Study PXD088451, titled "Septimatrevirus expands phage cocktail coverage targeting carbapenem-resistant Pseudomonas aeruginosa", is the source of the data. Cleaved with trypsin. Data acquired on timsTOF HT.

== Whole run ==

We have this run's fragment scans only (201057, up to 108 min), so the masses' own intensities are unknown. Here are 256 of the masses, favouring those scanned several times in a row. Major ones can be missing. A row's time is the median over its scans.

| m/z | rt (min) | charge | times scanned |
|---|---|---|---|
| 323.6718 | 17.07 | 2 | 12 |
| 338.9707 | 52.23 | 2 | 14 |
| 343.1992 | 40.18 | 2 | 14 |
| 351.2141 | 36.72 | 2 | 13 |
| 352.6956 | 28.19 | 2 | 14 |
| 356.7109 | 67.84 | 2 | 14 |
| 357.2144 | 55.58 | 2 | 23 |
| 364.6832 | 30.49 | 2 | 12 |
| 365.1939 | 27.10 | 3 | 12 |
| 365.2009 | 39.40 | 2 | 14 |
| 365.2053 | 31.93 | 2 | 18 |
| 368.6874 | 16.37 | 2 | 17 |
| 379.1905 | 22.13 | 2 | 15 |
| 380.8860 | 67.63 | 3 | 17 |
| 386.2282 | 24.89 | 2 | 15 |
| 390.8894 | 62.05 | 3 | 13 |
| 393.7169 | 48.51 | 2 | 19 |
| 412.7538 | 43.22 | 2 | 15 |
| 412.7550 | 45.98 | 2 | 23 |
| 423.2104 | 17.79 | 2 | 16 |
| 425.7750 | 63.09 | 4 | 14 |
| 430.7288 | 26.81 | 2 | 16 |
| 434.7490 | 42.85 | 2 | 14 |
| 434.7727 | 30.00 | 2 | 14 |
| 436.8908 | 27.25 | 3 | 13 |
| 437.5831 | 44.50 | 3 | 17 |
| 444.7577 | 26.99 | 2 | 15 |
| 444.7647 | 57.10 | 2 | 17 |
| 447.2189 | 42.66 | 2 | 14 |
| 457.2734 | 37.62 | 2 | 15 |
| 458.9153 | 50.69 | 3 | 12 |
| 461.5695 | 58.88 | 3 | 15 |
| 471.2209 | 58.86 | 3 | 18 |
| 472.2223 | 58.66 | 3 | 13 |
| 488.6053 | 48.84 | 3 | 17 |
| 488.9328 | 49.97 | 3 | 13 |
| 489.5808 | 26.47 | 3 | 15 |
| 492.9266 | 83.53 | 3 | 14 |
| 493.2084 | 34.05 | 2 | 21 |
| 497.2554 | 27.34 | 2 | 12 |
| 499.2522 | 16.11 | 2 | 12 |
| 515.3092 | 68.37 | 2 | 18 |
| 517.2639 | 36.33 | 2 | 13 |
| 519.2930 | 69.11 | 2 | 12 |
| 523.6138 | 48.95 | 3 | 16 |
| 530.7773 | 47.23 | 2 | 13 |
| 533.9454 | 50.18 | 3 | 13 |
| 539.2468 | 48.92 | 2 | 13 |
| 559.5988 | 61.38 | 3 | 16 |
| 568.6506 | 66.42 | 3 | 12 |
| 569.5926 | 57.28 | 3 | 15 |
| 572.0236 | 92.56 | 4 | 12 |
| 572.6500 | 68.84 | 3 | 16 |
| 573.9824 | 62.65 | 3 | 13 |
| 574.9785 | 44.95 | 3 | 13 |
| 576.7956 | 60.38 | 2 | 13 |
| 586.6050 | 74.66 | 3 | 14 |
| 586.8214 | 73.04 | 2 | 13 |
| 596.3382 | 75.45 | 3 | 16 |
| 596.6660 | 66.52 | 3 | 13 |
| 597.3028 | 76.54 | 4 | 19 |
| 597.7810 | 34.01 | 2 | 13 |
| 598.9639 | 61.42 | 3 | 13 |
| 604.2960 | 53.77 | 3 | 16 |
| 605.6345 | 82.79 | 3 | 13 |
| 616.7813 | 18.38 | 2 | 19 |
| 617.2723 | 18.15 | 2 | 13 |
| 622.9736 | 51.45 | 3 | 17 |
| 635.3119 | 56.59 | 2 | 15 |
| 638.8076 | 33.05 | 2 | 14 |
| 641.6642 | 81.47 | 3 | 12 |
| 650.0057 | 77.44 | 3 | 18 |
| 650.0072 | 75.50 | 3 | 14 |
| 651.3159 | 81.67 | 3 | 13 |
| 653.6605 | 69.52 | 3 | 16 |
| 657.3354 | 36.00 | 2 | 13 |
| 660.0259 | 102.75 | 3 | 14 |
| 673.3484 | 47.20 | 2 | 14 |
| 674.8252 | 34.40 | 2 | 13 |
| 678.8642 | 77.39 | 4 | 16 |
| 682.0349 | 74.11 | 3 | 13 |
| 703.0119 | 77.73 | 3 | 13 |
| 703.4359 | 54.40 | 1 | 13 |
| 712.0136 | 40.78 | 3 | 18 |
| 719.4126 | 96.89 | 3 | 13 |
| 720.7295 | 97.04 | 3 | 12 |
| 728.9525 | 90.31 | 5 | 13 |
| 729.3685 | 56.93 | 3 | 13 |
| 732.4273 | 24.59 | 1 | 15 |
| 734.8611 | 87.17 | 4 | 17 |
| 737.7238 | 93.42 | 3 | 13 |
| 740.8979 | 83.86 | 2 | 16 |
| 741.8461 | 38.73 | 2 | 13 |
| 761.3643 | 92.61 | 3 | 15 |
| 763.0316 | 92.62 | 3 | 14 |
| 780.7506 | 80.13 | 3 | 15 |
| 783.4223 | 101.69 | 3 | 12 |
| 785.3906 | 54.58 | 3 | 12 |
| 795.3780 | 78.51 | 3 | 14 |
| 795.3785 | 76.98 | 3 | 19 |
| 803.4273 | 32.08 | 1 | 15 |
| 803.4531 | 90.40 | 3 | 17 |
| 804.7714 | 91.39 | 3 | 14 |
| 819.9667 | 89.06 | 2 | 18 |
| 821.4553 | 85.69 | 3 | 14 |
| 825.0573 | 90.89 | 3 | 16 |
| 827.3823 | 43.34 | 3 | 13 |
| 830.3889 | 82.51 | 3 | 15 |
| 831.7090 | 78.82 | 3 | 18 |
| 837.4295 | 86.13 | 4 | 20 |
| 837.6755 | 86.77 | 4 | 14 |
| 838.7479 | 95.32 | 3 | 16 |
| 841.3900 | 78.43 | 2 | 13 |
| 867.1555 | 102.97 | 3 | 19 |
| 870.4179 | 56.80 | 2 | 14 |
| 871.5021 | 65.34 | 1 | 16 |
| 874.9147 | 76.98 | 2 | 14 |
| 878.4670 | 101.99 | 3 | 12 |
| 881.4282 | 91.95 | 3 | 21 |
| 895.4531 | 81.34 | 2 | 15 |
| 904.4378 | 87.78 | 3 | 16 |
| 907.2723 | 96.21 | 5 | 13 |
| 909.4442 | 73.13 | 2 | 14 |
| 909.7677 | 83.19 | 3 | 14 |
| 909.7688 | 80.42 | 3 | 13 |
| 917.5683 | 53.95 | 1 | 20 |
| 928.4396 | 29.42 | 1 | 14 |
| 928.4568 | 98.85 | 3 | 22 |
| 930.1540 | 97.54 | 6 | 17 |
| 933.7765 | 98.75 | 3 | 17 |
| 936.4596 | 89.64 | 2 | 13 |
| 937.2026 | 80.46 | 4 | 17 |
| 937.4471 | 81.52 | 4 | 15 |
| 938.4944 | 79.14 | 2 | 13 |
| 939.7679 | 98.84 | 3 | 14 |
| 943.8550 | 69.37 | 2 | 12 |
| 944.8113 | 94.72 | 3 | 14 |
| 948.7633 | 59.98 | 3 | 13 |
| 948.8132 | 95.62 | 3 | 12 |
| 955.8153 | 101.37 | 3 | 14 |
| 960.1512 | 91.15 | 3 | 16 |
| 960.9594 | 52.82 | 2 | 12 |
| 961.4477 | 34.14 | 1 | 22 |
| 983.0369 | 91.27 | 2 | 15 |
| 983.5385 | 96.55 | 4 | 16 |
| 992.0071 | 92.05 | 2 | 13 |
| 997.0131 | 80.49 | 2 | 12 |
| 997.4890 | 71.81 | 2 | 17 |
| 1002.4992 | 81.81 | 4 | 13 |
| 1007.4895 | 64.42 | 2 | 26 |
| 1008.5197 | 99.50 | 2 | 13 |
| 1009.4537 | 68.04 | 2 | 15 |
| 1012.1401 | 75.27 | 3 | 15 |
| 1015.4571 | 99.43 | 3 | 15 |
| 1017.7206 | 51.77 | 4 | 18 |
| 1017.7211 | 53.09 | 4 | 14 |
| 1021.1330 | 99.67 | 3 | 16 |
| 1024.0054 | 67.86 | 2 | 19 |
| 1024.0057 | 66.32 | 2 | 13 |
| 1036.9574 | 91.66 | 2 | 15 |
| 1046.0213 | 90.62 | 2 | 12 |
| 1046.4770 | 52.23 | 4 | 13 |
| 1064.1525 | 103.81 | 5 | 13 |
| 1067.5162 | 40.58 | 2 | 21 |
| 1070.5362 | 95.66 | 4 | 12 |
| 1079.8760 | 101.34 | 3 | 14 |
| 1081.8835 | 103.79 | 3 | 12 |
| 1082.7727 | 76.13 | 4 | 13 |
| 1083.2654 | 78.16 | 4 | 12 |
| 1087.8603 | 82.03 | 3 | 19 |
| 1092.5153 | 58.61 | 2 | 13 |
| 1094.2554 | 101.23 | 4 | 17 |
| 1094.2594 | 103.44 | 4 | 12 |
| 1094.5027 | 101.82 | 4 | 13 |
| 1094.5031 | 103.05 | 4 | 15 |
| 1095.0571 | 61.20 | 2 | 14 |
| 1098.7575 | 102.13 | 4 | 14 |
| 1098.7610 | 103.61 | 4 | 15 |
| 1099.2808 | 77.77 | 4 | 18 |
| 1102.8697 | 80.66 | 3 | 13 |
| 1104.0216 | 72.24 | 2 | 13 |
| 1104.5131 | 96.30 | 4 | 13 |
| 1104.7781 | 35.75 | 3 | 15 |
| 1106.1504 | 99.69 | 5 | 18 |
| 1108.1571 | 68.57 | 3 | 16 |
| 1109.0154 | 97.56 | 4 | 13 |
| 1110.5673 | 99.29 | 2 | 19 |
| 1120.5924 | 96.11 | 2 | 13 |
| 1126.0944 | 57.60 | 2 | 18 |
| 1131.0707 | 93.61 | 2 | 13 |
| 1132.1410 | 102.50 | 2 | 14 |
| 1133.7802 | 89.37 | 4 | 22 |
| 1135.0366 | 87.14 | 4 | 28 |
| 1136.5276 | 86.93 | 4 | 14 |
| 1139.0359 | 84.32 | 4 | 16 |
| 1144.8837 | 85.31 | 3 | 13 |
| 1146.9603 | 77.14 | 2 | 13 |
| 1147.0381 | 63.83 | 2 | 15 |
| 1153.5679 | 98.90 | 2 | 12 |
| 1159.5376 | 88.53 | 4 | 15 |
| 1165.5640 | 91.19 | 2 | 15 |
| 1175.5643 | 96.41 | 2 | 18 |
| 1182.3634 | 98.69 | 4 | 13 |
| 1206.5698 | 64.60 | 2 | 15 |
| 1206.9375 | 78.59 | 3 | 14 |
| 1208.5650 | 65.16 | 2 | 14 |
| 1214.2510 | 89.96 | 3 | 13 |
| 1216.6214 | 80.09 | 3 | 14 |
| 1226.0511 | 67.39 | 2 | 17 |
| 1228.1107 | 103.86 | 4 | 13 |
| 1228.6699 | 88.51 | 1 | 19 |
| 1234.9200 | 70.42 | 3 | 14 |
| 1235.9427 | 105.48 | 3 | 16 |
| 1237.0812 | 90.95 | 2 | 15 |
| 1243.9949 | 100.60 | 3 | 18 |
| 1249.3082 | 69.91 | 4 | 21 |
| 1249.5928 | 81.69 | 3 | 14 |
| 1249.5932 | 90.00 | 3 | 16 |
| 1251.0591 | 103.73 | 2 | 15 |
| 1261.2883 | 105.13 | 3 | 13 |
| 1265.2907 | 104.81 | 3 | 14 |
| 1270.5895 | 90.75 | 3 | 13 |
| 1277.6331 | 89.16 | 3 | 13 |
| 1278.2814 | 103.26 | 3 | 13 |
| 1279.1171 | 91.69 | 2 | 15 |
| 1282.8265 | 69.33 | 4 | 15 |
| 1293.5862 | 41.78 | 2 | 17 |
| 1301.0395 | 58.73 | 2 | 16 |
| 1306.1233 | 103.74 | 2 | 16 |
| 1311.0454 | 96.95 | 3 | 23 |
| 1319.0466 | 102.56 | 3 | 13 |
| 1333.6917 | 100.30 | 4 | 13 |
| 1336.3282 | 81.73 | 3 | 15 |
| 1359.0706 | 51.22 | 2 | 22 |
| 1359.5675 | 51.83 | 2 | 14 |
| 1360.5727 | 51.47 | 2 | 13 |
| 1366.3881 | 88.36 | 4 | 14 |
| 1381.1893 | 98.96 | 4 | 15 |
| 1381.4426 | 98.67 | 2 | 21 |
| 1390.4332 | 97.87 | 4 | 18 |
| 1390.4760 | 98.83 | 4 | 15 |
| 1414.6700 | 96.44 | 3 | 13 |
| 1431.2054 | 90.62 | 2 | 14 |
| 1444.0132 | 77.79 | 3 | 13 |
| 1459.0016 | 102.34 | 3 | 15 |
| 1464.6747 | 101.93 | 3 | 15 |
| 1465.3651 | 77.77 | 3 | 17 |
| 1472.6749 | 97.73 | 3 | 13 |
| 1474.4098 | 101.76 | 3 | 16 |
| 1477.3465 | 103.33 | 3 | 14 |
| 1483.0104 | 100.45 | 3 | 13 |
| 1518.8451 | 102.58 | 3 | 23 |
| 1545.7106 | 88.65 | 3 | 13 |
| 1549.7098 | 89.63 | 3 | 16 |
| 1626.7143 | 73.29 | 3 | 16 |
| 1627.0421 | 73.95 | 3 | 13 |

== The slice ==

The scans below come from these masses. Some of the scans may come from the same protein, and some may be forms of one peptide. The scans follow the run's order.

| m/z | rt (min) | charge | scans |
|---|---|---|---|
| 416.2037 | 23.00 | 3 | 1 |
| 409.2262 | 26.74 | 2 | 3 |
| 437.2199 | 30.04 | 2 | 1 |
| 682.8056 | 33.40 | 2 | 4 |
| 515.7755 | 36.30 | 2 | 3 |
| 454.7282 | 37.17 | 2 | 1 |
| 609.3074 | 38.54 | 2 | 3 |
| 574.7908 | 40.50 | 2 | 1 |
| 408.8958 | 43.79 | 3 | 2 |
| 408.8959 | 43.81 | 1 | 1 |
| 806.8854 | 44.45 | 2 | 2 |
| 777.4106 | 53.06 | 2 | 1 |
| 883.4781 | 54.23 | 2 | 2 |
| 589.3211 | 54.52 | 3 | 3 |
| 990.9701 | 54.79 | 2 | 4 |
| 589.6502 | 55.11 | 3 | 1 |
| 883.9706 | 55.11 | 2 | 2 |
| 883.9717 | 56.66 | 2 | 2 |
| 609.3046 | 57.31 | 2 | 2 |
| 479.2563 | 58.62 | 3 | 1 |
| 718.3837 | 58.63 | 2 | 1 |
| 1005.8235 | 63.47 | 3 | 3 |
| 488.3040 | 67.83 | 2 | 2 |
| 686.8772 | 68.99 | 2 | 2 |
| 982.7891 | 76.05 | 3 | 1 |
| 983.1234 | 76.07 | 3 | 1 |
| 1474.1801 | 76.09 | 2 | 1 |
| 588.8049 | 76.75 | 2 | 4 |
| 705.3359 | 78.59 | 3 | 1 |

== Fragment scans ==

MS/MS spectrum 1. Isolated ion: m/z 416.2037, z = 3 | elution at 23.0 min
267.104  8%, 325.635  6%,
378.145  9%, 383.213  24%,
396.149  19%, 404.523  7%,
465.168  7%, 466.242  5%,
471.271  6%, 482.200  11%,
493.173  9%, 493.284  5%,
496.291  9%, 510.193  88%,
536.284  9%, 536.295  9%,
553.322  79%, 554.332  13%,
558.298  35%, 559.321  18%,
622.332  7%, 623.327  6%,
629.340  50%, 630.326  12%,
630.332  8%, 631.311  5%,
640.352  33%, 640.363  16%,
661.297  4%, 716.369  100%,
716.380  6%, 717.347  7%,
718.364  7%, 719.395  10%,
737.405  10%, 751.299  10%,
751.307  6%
Sequences that fit:
1. HEENPSGLAHR 99%
Annotated peaks: 383.213 = y3, 496.291 = y4, 553.322 = y5, 640.352 = y6, 737.405 = y7, 267.104 = b2, 396.149 = b3, 510.193 = b4, 751.299 = b7, 536.295 = y5-NH3, 622.332 = y6-H2O, 623.327 = y6-NH3, 719.395 = y7-H2O, 378.145 = b3-H2O, 493.173 = b4-NH3, 482.200 = a4

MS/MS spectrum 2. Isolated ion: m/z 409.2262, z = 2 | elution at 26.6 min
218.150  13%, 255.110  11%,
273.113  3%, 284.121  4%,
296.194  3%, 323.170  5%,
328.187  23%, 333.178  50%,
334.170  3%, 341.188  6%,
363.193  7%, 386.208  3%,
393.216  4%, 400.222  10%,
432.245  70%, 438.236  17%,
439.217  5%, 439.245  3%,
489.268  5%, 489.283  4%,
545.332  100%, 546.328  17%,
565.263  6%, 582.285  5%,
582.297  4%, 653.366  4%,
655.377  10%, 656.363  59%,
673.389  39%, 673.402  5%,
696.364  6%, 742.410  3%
Sequences that fit:
1. GSQLVDAK 99%
Annotated peaks: 218.150 = y2, 333.178 = y3, 432.245 = y4, 545.332 = y5, 673.389 = y6, 386.208 = b4, 655.377 = y6-H2O, 656.363 = y6-NH3, 742.410 = y7-H2O, 255.110 = b3-H2O, 582.285 = b6-H2O, 400.222 = parent-H2O++, 328.187 = internal-LVD

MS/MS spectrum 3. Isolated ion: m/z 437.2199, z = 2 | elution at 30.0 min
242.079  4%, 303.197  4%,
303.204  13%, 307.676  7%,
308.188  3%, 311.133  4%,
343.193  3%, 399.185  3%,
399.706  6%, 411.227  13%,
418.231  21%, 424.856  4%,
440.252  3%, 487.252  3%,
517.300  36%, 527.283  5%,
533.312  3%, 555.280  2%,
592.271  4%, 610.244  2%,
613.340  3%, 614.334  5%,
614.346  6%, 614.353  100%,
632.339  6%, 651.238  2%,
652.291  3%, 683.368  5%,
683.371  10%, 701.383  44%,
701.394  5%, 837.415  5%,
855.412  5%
Sequences that fit:
1. GDSPVDVGK 99%
Annotated peaks: 303.204 = y3, 418.231 = y4, 517.300 = y5, 614.353 = y6, 307.676 = y6++, 701.383 = y7, 683.371 = y7-H2O, 399.706 = y8-H2O++, 242.079 = b3-H2O, 652.291 = b7-H2O, 411.227 = internal-PVDV

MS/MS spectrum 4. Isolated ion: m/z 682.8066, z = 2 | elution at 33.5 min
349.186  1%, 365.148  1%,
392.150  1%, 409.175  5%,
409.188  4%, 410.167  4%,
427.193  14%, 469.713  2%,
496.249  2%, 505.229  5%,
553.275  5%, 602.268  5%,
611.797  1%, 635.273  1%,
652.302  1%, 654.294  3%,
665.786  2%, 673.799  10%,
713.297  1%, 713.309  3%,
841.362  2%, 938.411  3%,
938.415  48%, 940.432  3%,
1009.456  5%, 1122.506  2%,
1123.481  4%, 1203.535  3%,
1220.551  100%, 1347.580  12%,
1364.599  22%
Sequences that fit:
1. GSPNAPQC[Carbamidomethyl]GFSSR 99%
Annotated peaks: 349.186 = y3, 496.249 = y4, 553.275 = y5, 713.309 = y6, 841.362 = y7, 938.415 = y8, 469.713 = y8++, 1009.456 = y9, 505.229 = y9++, 1123.481 = y10, 1220.551 = y11, 654.294 = y12++, 427.193 = b5, 652.302 = b7, 1203.535 = y11-NH3, 602.268 = y11-NH3++, 409.188 = b5-H2O, 410.167 = b5-NH3, 635.273 = b7-NH3, 673.799 = parent-H2O++, 1364.599 = parent

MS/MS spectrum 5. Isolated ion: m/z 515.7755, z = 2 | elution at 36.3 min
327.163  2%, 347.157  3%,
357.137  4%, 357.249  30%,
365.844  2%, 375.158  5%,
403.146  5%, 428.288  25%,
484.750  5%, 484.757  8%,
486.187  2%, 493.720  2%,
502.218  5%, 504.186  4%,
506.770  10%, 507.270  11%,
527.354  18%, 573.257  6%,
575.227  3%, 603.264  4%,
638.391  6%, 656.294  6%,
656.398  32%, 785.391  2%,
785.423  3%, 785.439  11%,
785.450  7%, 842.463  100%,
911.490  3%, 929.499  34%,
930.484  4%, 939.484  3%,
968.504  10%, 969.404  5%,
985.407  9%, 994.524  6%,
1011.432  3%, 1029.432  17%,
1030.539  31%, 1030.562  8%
Sequences that fit:
1. TSGEEVAPLK 99%
Annotated peaks: 357.249 = y3, 428.288 = y4, 527.354 = y5, 656.398 = y6, 785.439 = y7, 842.463 = y8, 929.499 = y9, 375.158 = b4, 504.186 = b5, 603.264 = b6, 638.391 = y6-H2O, 911.490 = y9-H2O, 357.137 = b4-H2O, 486.187 = b5-H2O, 656.294 = b7-H2O, 347.157 = a4, 506.770 = parent-H2O++, 507.270 = parent-NH3++, 1030.539 = parent, 403.146 = internal-SGEE

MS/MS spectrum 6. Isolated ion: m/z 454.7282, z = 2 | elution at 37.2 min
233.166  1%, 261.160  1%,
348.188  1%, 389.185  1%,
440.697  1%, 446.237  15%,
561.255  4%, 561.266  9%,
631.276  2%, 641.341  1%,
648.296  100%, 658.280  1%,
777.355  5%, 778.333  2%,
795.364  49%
Sequences that fit:
1. IFSDGVDR 99%
Annotated peaks: 446.237 = y4, 561.266 = y5, 648.296 = y6, 795.364 = y7, 261.160 = b2, 348.188 = b3, 631.276 = y6-NH3, 777.355 = y7-H2O, 778.333 = y7-NH3, 389.185 = y7-H2O++, 233.166 = a2

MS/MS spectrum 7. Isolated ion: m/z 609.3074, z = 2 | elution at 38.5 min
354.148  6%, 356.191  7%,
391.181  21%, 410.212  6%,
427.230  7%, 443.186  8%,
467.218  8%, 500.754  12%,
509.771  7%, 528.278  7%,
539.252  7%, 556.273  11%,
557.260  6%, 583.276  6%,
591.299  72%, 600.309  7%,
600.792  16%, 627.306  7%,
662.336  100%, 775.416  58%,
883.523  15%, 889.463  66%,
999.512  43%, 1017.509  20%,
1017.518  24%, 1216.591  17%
Sequences that fit:
1. AEQNLASIDEK 99%
Annotated peaks: 391.181 = y3, 591.299 = y5, 662.336 = y6, 775.416 = y7, 889.463 = y8, 1017.518 = y9, 443.186 = b4, 556.273 = b5, 627.306 = b6, 999.512 = y9-H2O, 500.754 = y9-NH3++, 539.252 = b5-NH3, 528.278 = a5, 600.309 = parent-H2O++, 600.792 = parent-NH3++, 356.191 = internal-QNL, 427.230 = internal-QNLA

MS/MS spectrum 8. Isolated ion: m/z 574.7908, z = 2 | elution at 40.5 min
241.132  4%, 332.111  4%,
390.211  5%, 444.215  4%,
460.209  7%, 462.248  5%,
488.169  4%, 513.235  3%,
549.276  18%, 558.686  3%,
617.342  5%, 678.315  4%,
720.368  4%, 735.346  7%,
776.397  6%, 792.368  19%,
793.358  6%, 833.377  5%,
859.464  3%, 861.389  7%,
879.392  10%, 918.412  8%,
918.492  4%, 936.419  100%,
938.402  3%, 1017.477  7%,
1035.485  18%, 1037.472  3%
Sequences that fit:
1. LVGSGGESTWR 99%
Annotated peaks: 462.248 = y3, 549.276 = y4, 678.315 = y5, 735.346 = y6, 792.368 = y7, 879.392 = y8, 936.419 = y9, 1035.485 = y10, 861.389 = y8-H2O, 918.412 = y9-H2O, 1017.477 = y10-H2O

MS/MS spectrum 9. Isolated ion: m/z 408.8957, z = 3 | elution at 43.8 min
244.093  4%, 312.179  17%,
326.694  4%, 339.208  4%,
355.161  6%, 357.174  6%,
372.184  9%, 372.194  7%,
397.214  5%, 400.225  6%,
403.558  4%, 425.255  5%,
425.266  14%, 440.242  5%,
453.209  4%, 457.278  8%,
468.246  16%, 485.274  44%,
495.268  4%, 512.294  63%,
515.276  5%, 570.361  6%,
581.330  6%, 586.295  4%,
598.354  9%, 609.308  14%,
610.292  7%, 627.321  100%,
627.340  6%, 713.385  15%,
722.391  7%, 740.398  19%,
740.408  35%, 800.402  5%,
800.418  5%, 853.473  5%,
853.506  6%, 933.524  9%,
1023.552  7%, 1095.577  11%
Sequences that fit:
1. KDQLLDSLHR 99%
Annotated peaks: 312.179 = y2, 425.266 = y3, 512.294 = y4, 627.321 = y5, 740.408 = y6, 372.184 = b3, 485.274 = b4, 598.354 = b5, 713.385 = b6, 800.418 = b7, 495.268 = y4-NH3, 609.308 = y5-H2O, 610.292 = y5-NH3, 722.391 = y6-H2O, 355.161 = b3-NH3, 468.246 = b4-NH3, 581.330 = b5-NH3, 457.278 = a4, 570.361 = a5, 244.093 = internal-DQ, 453.209 = internal-DSLH

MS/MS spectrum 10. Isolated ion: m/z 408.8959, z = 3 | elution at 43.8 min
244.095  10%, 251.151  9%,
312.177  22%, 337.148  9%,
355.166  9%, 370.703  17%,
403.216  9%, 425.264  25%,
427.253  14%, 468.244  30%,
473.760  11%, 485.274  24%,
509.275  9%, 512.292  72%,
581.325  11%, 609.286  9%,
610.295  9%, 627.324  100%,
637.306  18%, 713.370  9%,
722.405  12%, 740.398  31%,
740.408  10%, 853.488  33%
Same precursor as scan 9 and at about the same time. Recurring here: that scan's b4, b6, y2, y3, y4, y5 and y6.
Sequences that fit:
1. KDQLLDSLHR 99%
Annotated peaks: 312.177 = y2, 425.264 = y3, 512.292 = y4, 627.324 = y5, 740.408 = y6, 370.703 = y6++, 853.488 = y7, 427.253 = y7++, 485.274 = b4, 713.370 = b6, 610.295 = y5-NH3, 722.405 = y6-H2O, 355.166 = b3-NH3, 468.244 = b4-NH3, 581.325 = b5-NH3, 403.216 = parent-NH3+++, 244.095 = internal-DQ, 251.151 = internal-LH

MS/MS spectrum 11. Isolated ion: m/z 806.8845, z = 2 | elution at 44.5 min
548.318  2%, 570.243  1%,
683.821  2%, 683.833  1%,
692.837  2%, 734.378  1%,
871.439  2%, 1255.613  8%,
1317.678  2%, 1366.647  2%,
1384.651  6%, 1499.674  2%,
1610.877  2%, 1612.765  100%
Sequences that fit:
1. LDEPDATHGEPLYR 99%
Annotated peaks: 548.318 = y4, 734.378 = y6, 871.439 = y7, 1255.613 = y11, 1384.651 = y12, 692.837 = y12++, 1499.674 = y13, 570.243 = b5, 1366.647 = y12-H2O, 683.821 = y12-H2O++, 1612.765 = parent

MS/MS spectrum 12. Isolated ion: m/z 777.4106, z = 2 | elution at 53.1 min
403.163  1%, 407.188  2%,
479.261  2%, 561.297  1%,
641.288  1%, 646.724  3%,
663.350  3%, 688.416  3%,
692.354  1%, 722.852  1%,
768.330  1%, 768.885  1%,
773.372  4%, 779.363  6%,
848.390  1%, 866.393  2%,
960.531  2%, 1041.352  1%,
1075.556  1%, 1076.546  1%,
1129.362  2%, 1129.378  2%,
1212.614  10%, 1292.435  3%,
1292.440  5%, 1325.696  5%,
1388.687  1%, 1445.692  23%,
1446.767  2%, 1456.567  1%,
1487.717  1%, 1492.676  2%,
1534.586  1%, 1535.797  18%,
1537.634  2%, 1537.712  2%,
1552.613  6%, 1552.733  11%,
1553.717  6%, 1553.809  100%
Sequences that fit:
1. EVIHDSGQPFAVVR 90%
Annotated peaks: 688.416 = y6, 960.531 = y9, 1075.556 = y10, 1212.614 = y11, 1325.696 = y12, 663.350 = y12++, 479.261 = b4, 866.393 = b8, 848.390 = b8-H2O, 1553.809 = parent

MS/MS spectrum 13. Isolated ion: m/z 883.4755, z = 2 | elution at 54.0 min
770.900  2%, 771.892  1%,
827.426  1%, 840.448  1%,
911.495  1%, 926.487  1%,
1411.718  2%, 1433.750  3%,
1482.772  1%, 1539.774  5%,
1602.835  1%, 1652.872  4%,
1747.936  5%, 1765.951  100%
Sequences that fit:
1. ILGASIDANAHEQLVSK 90%
Annotated peaks: 840.448 = y7, 911.495 = y8, 1411.718 = y13, 1482.772 = y14, 1539.774 = y15, 1652.872 = y16, 926.487 = b10, 1433.750 = b14, 1602.835 = b16-NH3, 1765.951 = parent

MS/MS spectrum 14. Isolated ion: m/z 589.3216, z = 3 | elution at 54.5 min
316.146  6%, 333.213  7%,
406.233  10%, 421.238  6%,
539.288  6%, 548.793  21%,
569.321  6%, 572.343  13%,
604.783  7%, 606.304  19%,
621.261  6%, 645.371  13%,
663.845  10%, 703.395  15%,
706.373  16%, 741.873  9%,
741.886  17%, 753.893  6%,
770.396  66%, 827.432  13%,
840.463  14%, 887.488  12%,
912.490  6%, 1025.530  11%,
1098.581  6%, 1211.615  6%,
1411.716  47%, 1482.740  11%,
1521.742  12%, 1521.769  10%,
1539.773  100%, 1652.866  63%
Same neutral mass as scan 13, in a different charge state. Recurring here: that scan's y7, y13, y14, y15 and y16.
Sequences that fit:
1. ILGASIDANAHEQLVSK 99%
Annotated peaks: 333.213 = y3, 703.395 = y6, 840.463 = y7, 1025.530 = y9, 548.793 = y10++, 1211.615 = y11, 606.304 = y11++, 1411.716 = y13, 706.373 = y13++, 1482.740 = y14, 741.886 = y14++, 1539.773 = y15, 770.396 = y15++, 1652.866 = y16, 1521.769 = y15-H2O

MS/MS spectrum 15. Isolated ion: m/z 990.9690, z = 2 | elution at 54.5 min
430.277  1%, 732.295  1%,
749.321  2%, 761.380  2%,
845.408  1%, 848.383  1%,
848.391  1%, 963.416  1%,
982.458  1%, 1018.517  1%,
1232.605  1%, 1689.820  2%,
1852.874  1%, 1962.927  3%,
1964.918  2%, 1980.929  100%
Sequences that fit:
1. AGYGANSGAVDGSLSDEAALR 90%
Annotated peaks: 430.277 = y4, 761.380 = y7, 1018.517 = y10, 1232.605 = y12, 1689.820 = y18, 845.408 = y18++, 1852.874 = y19, 749.321 = b9, 848.391 = b10, 963.416 = b11, 732.295 = b9-NH3, 982.458 = parent-NH3++, 1980.929 = parent

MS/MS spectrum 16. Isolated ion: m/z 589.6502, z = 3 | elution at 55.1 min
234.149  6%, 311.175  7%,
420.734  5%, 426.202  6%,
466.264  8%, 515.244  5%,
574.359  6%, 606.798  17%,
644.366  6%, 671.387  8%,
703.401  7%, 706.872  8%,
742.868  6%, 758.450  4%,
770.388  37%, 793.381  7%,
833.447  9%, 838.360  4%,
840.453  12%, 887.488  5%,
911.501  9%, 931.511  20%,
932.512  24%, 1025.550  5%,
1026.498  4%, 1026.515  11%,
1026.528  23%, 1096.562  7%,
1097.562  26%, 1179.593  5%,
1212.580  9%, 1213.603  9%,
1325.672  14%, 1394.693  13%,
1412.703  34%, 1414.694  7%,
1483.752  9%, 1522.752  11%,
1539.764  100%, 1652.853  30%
Compared with scan 14, this peptide measures about 0.99 Da heavier. Recurring here: scan 14's y6 and y7. Shifted by that mass, divided by the ion's charge: that scan's y9 to 1026.515, y11 to 1212.580, y11++ to 606.798, y13 to 1412.703, y14 to 1483.752.
Sequences that fit:
1. ILGASIDAN[Deamidated]AHEQLVSK 98%
Annotated peaks: 234.149 = y2, 574.359 = y5, 703.401 = y6, 840.453 = y7, 420.734 = y7++, 911.501 = y8, 1026.515 = y9, 1097.562 = y10, 1212.580 = y11, 606.798 = y11++, 1325.672 = y12, 1412.703 = y13, 1483.752 = y14, 1394.693 = y13-H2O, 1522.752 = y15-H2O

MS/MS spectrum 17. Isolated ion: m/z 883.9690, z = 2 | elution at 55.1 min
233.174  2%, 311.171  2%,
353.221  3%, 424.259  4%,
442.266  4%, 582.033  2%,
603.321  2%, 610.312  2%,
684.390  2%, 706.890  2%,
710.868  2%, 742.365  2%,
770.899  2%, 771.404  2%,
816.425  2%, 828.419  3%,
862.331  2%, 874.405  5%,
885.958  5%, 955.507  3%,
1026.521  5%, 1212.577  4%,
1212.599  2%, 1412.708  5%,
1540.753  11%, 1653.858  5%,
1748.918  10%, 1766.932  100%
Sequences that fit:
1. ILGASIDAN[Deamidated]AHEQLVSK 45%
2. ILGASIDANAHEQ[Deamidated]LVSK 15%
These differ only in where the modification sits.
Annotated peaks under the best match: 1026.521 = y9, 1212.577 = y11, 1412.708 = y13, 742.365 = y14++, 1540.753 = y15, 770.899 = y15++, 1653.858 = y16, 442.266 = b5, 424.259 = b5-H2O, 1766.932 = parent, 771.404 = y15++ isotope

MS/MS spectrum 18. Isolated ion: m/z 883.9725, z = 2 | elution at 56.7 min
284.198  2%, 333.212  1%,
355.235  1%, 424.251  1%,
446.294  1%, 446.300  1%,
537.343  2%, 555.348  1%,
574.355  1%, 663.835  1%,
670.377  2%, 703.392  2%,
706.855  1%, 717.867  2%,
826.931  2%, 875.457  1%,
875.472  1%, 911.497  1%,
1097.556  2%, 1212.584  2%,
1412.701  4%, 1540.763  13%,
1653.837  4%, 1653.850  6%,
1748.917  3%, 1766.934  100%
Same neutral mass as scan 16, at another charge, but 2 min later. Recurring here: that scan's y5, y6, y8, y10, y11 and y13.
Sequences that fit:
1. ILGASIDAN[Deamidated]AHEQLVSK 95%
Annotated peaks: 333.212 = y3, 446.300 = y4, 574.355 = y5, 703.392 = y6, 911.497 = y8, 1097.556 = y10, 1212.584 = y11, 1412.701 = y13, 706.855 = y13++, 1540.763 = y15, 1653.850 = y16, 284.198 = b3, 355.235 = b4, 555.348 = b6, 670.377 = b7, 717.867 = b14++, 424.251 = b5-H2O, 537.343 = b6-H2O, 875.457 = parent-NH3++, 1766.934 = parent

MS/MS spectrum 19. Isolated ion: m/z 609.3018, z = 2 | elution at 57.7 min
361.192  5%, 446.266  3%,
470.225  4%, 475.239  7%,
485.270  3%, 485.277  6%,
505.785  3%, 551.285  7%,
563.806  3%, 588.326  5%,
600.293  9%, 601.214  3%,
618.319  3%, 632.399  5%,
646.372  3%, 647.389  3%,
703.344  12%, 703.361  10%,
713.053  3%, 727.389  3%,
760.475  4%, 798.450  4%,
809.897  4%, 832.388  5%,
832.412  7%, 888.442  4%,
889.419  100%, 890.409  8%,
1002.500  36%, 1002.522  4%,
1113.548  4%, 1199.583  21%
Sequences that fit:
1. NTIGEDLNWR 99%
Annotated peaks: 361.192 = y2, 475.239 = y3, 588.326 = y4, 703.344 = y5, 832.388 = y6, 889.419 = y7, 1002.500 = y8, 600.293 = parent-H2O++

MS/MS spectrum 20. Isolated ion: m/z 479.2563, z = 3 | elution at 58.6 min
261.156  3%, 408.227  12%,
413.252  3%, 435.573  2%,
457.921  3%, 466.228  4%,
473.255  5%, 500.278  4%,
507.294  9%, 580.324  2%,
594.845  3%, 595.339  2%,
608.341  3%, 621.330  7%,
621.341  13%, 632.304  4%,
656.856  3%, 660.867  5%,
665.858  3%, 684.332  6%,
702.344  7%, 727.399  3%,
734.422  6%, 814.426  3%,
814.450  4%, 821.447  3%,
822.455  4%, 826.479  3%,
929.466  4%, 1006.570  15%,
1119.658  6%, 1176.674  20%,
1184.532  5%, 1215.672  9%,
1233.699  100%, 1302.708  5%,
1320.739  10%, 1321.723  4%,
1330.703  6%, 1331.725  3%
Sequences that fit:
1. DSGGLK[Carbamidomethyl]SINVFGGK 90%
Annotated peaks: 261.156 = y3, 408.227 = y4, 507.294 = y5, 621.341 = y6, 734.422 = y7, 821.447 = y8, 1006.570 = y9, 1119.658 = y10, 1176.674 = y11, 1233.699 = y12, 1320.739 = y13, 660.867 = y13++, 702.344 = b7, 929.466 = b9, 580.324 = y11-NH3++, 1215.672 = y12-H2O, 608.341 = y12-H2O++, 1302.708 = y13-H2O, 684.332 = b7-H2O, 473.255 = parent-H2O+++, 413.252 = internal-GGLK[Carbamidomethyl]

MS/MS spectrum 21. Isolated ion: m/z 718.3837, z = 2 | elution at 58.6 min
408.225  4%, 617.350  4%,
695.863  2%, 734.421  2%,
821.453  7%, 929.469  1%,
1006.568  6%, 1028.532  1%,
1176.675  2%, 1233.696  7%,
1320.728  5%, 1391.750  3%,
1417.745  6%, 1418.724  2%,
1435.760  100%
Same neutral mass as scan 20, at another charge and at about the same time. Recurring here: that scan's b9, y4, y7, y8, y9, y11, y12 and y13.
Sequences that fit:
1. DSGGLK[Carbamidomethyl]SINVFGGK 90%
Annotated peaks: 408.225 = y4, 734.421 = y7, 821.453 = y8, 1006.568 = y9, 1176.675 = y11, 1233.696 = y12, 617.350 = y12++, 1320.728 = y13, 929.469 = b9, 1028.532 = b10, 1435.760 = parent

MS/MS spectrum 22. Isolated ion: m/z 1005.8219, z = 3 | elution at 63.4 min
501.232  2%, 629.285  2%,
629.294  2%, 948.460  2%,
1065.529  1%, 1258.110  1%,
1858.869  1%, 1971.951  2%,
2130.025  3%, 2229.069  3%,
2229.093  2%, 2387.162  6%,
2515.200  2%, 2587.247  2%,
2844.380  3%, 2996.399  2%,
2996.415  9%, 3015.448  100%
Sequences that fit:
1. TAQEAQGTVSALNAGGSHPQIDFTSVSGER 60%
Annotated peaks: 1858.869 = y18, 1971.951 = y19, 2130.025 = y21, 2229.093 = y22, 2387.162 = y24, 2515.200 = y25, 1258.110 = y25++, 948.460 = y28+++, 501.232 = b5, 629.285 = b6, 3015.448 = parent

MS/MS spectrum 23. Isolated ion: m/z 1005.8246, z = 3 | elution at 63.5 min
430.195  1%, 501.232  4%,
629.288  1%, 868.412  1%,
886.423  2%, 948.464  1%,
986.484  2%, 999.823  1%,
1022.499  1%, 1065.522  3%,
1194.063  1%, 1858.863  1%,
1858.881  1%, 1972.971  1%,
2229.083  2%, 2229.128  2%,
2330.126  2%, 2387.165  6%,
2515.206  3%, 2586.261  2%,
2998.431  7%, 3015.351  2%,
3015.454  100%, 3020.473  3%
Sequences that fit:
1. TAQEAQGTVSALNAGGSHPQIDFTSVSGER 90%
Annotated peaks: 1858.863 = y18, 986.484 = y19++, 1065.522 = y21++, 2229.083 = y22, 2330.126 = y23, 2387.165 = y24, 1194.063 = y24++, 2515.206 = y25, 2586.261 = y26, 430.195 = b4, 501.232 = b5, 629.288 = b6, 886.423 = b9, 868.412 = b9-H2O, 999.823 = parent-H2O+++

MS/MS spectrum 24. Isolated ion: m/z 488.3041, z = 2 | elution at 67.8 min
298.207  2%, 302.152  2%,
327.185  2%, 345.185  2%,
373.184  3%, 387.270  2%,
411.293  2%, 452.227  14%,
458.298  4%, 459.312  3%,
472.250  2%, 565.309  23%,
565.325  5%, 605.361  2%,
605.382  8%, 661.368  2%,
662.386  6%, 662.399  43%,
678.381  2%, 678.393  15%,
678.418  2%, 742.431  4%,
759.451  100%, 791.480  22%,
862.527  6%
Sequences that fit:
1. LALLIYNR 99%
Annotated peaks: 452.227 = y3, 565.309 = y4, 678.393 = y5, 791.480 = y6, 862.527 = y7, 298.207 = b3, 411.293 = b4, 661.368 = y5-NH3
Likely co-fragmented peptide: TIPGFAVIR (2+, m/z 487.30): 387.270 = y3, 605.382 = y5, 662.399 = y6, 759.451 = y7

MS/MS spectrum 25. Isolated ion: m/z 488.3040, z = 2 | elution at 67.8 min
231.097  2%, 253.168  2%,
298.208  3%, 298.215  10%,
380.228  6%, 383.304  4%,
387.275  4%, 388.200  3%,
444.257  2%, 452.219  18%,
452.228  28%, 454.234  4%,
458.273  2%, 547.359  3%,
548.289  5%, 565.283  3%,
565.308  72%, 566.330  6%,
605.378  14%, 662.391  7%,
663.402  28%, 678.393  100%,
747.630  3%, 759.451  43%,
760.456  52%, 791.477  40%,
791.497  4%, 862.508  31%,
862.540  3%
Same precursor as scan 24 and at about the same time. The peaks in common include scan 24's b3, y3, y4, y5, y6 and y7.
Sequences that fit:
1. LALLIYNR 99%
Annotated peaks: 452.228 = y3, 565.308 = y4, 678.393 = y5, 791.477 = y6, 862.508 = y7, 298.215 = b3, 548.289 = y4-NH3

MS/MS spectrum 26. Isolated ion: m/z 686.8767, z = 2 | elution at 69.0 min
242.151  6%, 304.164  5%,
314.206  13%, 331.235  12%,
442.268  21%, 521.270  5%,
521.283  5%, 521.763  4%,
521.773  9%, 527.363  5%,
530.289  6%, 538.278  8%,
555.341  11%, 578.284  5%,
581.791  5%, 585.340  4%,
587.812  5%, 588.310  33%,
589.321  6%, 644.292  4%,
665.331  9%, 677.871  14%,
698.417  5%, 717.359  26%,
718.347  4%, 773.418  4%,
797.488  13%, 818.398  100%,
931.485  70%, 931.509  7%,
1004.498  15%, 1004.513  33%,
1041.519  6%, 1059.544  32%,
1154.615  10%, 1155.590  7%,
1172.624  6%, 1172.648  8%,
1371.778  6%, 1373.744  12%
Sequences that fit:
1. SLLQLTEGNLER 99%
Annotated peaks: 304.164 = y2, 588.310 = y5, 717.359 = y6, 818.398 = y7, 931.485 = y8, 1059.544 = y9, 1172.624 = y10, 314.206 = b3, 442.268 = b4, 555.341 = b5, 1041.519 = y9-H2O, 521.270 = y9-H2O++, 521.763 = y9-NH3++, 1154.615 = y10-H2O, 1155.590 = y10-NH3, 677.871 = parent-H2O++, 242.151 = internal-LQ

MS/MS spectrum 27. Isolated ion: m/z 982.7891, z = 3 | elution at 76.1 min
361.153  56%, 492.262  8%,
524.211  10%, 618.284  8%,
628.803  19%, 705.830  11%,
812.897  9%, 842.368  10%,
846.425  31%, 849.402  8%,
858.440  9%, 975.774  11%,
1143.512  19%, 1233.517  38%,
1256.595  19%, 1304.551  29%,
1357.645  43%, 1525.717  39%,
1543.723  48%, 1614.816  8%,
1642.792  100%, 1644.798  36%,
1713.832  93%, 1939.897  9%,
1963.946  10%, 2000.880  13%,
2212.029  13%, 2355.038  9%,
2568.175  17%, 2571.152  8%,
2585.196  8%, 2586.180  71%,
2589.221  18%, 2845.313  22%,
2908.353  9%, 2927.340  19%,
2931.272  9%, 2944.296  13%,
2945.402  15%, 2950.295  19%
Sequences that fit:
1. TC[Carbamidomethyl]DIKDPAQNITWVAPEGTGGPNYPNM 90%
Annotated peaks: 361.153 = y3, 524.211 = y4, 1233.517 = y12, 1304.551 = y13, 2845.313 = y26, 618.284 = b5, 1143.512 = b10, 1256.595 = b11, 628.803 = b11++, 1357.645 = b12, 1543.723 = b13, 1642.792 = b14, 1713.832 = b15, 1939.897 = b17, 2212.029 = b21, 2586.180 = b24, 1525.717 = b13-H2O, 812.897 = b14-H2O++, 2568.175 = b24-H2O

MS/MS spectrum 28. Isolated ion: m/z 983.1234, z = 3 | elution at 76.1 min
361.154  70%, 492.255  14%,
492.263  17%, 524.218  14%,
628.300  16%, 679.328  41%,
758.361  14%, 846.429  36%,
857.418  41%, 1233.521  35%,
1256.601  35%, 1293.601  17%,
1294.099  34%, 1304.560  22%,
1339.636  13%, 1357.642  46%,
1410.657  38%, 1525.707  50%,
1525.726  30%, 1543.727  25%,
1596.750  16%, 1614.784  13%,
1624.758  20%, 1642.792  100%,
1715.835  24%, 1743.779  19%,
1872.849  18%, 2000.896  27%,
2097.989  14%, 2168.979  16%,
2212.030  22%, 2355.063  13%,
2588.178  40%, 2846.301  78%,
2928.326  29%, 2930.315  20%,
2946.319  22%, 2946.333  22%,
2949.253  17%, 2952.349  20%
Sequences that fit:
1. TC[Carbamidomethyl]DIKDPAQNITWVAPEGTGGPNYPNM as its M+1 isotope 90%
Annotated peaks: 361.154 = y3, 524.218 = y4, 1233.521 = y12, 1304.560 = y13, 1256.601 = b11, 1357.642 = b12, 679.328 = b12++, 1543.727 = b13, 1642.792 = b14, 857.418 = b15++, 2097.989 = b19, 2212.030 = b21, 1293.601 = b24++, 1339.636 = b12-H2O, 1525.707 = b13-H2O, 2946.333 = parent, 1294.099 = b24++ isotope

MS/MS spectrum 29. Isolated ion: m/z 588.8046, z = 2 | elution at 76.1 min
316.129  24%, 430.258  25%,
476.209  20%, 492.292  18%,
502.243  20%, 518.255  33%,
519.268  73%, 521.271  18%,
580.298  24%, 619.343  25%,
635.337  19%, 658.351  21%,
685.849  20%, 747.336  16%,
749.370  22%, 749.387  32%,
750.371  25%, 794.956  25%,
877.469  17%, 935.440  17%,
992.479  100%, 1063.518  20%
Sequences that fit:
1. IAGWMVWSAR 99%
Annotated peaks: 519.268 = y4, 749.370 = y6, 935.440 = y7, 992.479 = y8, 1063.518 = y9, 658.351 = b6, 502.243 = y4-NH3, 580.298 = parent-NH3++

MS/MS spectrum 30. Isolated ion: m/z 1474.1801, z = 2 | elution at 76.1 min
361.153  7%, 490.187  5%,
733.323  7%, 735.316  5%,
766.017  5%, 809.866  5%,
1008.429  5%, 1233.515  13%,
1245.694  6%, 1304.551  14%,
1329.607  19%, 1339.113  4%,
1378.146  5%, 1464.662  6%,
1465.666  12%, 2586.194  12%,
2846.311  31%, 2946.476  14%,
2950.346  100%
Sequences that fit:
1. TC[Carbamidomethyl]DIKDPAQNITWVAPEGTGGPNYPNM as its M+1 isotope 60%
Annotated peaks: 361.153 = y3, 735.316 = y6, 1233.515 = y12, 1304.551 = y13, 733.323 = b6, 2586.194 = b24, 1464.662 = parent-H2O++

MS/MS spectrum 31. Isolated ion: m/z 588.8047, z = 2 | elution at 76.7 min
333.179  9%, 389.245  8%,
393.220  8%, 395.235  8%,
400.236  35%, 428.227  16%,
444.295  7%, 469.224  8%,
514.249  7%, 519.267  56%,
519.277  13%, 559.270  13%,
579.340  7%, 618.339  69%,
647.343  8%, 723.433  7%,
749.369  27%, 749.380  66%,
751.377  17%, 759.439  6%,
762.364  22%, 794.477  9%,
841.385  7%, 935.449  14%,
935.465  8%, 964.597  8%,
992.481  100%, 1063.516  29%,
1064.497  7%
Same precursor as scan 29. The peaks in common include scan 29's y4, y6, y7, y8 and y9.
Sequences that fit:
1. IAGWMVWSAR 99%
Annotated peaks: 519.267 = y4, 618.339 = y5, 749.380 = y6, 935.449 = y7, 992.481 = y8, 1063.516 = y9, 428.227 = b4, 559.270 = b5, 400.236 = a4

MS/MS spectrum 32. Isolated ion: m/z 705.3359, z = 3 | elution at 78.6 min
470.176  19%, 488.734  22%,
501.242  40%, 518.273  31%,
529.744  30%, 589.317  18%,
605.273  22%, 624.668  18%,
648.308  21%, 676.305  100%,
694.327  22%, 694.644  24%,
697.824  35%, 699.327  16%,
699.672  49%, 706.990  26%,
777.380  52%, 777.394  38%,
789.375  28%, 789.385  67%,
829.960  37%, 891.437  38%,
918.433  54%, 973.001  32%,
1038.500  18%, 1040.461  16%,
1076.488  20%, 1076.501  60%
Sequences that fit:
1. RDEFGAIETGFNGMAEELK 99%
Annotated peaks: 518.273 = y4, 589.317 = y5, 777.380 = y7, 891.437 = y8, 1038.500 = y9, 605.273 = b5, 676.305 = b6, 789.385 = b7, 918.433 = b8, 1076.501 = b10, 697.824 = b13++, 501.242 = b9-H2O++, 529.744 = b10-H2O++, 648.308 = a6, 699.327 = parent-H2O+++, 699.672 = parent-NH3+++

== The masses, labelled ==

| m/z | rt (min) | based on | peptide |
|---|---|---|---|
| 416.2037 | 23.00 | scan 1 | HEENPSGLAHR |
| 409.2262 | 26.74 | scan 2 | GSQLVDAK |
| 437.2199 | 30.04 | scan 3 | GDSPVDVGK |
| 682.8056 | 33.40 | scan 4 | GSPNAPQC[Carbamidomethyl]GFSSR |
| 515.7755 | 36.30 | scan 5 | TSGEEVAPLK |
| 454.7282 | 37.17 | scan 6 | IFSDGVDR |
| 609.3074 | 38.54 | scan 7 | AEQNLASIDEK |
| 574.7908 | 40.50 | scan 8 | LVGSGGESTWR |
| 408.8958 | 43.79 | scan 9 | KDQLLDSLHR |
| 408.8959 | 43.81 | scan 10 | KDQLLDSLHR |
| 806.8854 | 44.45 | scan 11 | LDEPDATHGEPLYR |
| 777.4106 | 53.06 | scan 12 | EVIHDSGQPFAVVR |
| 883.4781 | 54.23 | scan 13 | ILGASIDANAHEQLVSK |
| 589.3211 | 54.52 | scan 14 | ILGASIDANAHEQLVSK |
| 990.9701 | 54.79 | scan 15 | AGYGANSGAVDGSLSDEAALR |
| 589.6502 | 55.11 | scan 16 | ILGASIDAN[Deamidated]AHEQLVSK |
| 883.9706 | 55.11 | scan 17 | ILGASIDAN[Deamidated]AHEQLVSK (only a guess) |
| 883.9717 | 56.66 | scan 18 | ILGASIDAN[Deamidated]AHEQLVSK |
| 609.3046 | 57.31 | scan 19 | NTIGEDLNWR |
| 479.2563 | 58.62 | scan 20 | DSGGLK[Carbamidomethyl]SINVFGGK |
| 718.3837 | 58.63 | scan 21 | DSGGLK[Carbamidomethyl]SINVFGGK |
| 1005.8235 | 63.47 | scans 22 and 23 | TAQEAQGTVSALNAGGSHPQIDFTSVSGER |
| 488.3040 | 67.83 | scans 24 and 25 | LALLIYNR |
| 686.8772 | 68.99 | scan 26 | SLLQLTEGNLER |
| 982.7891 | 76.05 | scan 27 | TC[Carbamidomethyl]DIKDPAQNITWVAPEGTGGPNYPNM |
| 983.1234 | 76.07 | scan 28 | TC[Carbamidomethyl]DIKDPAQNITWVAPEGTGGPNYPNM as its M+1 isotope |
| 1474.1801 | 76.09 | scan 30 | TC[Carbamidomethyl]DIKDPAQNITWVAPEGTGGPNYPNM as its M+1 isotope (uncertain) |
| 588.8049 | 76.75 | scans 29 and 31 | IAGWMVWSAR |
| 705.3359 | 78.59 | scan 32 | RDEFGAIETGFNGMAEELK |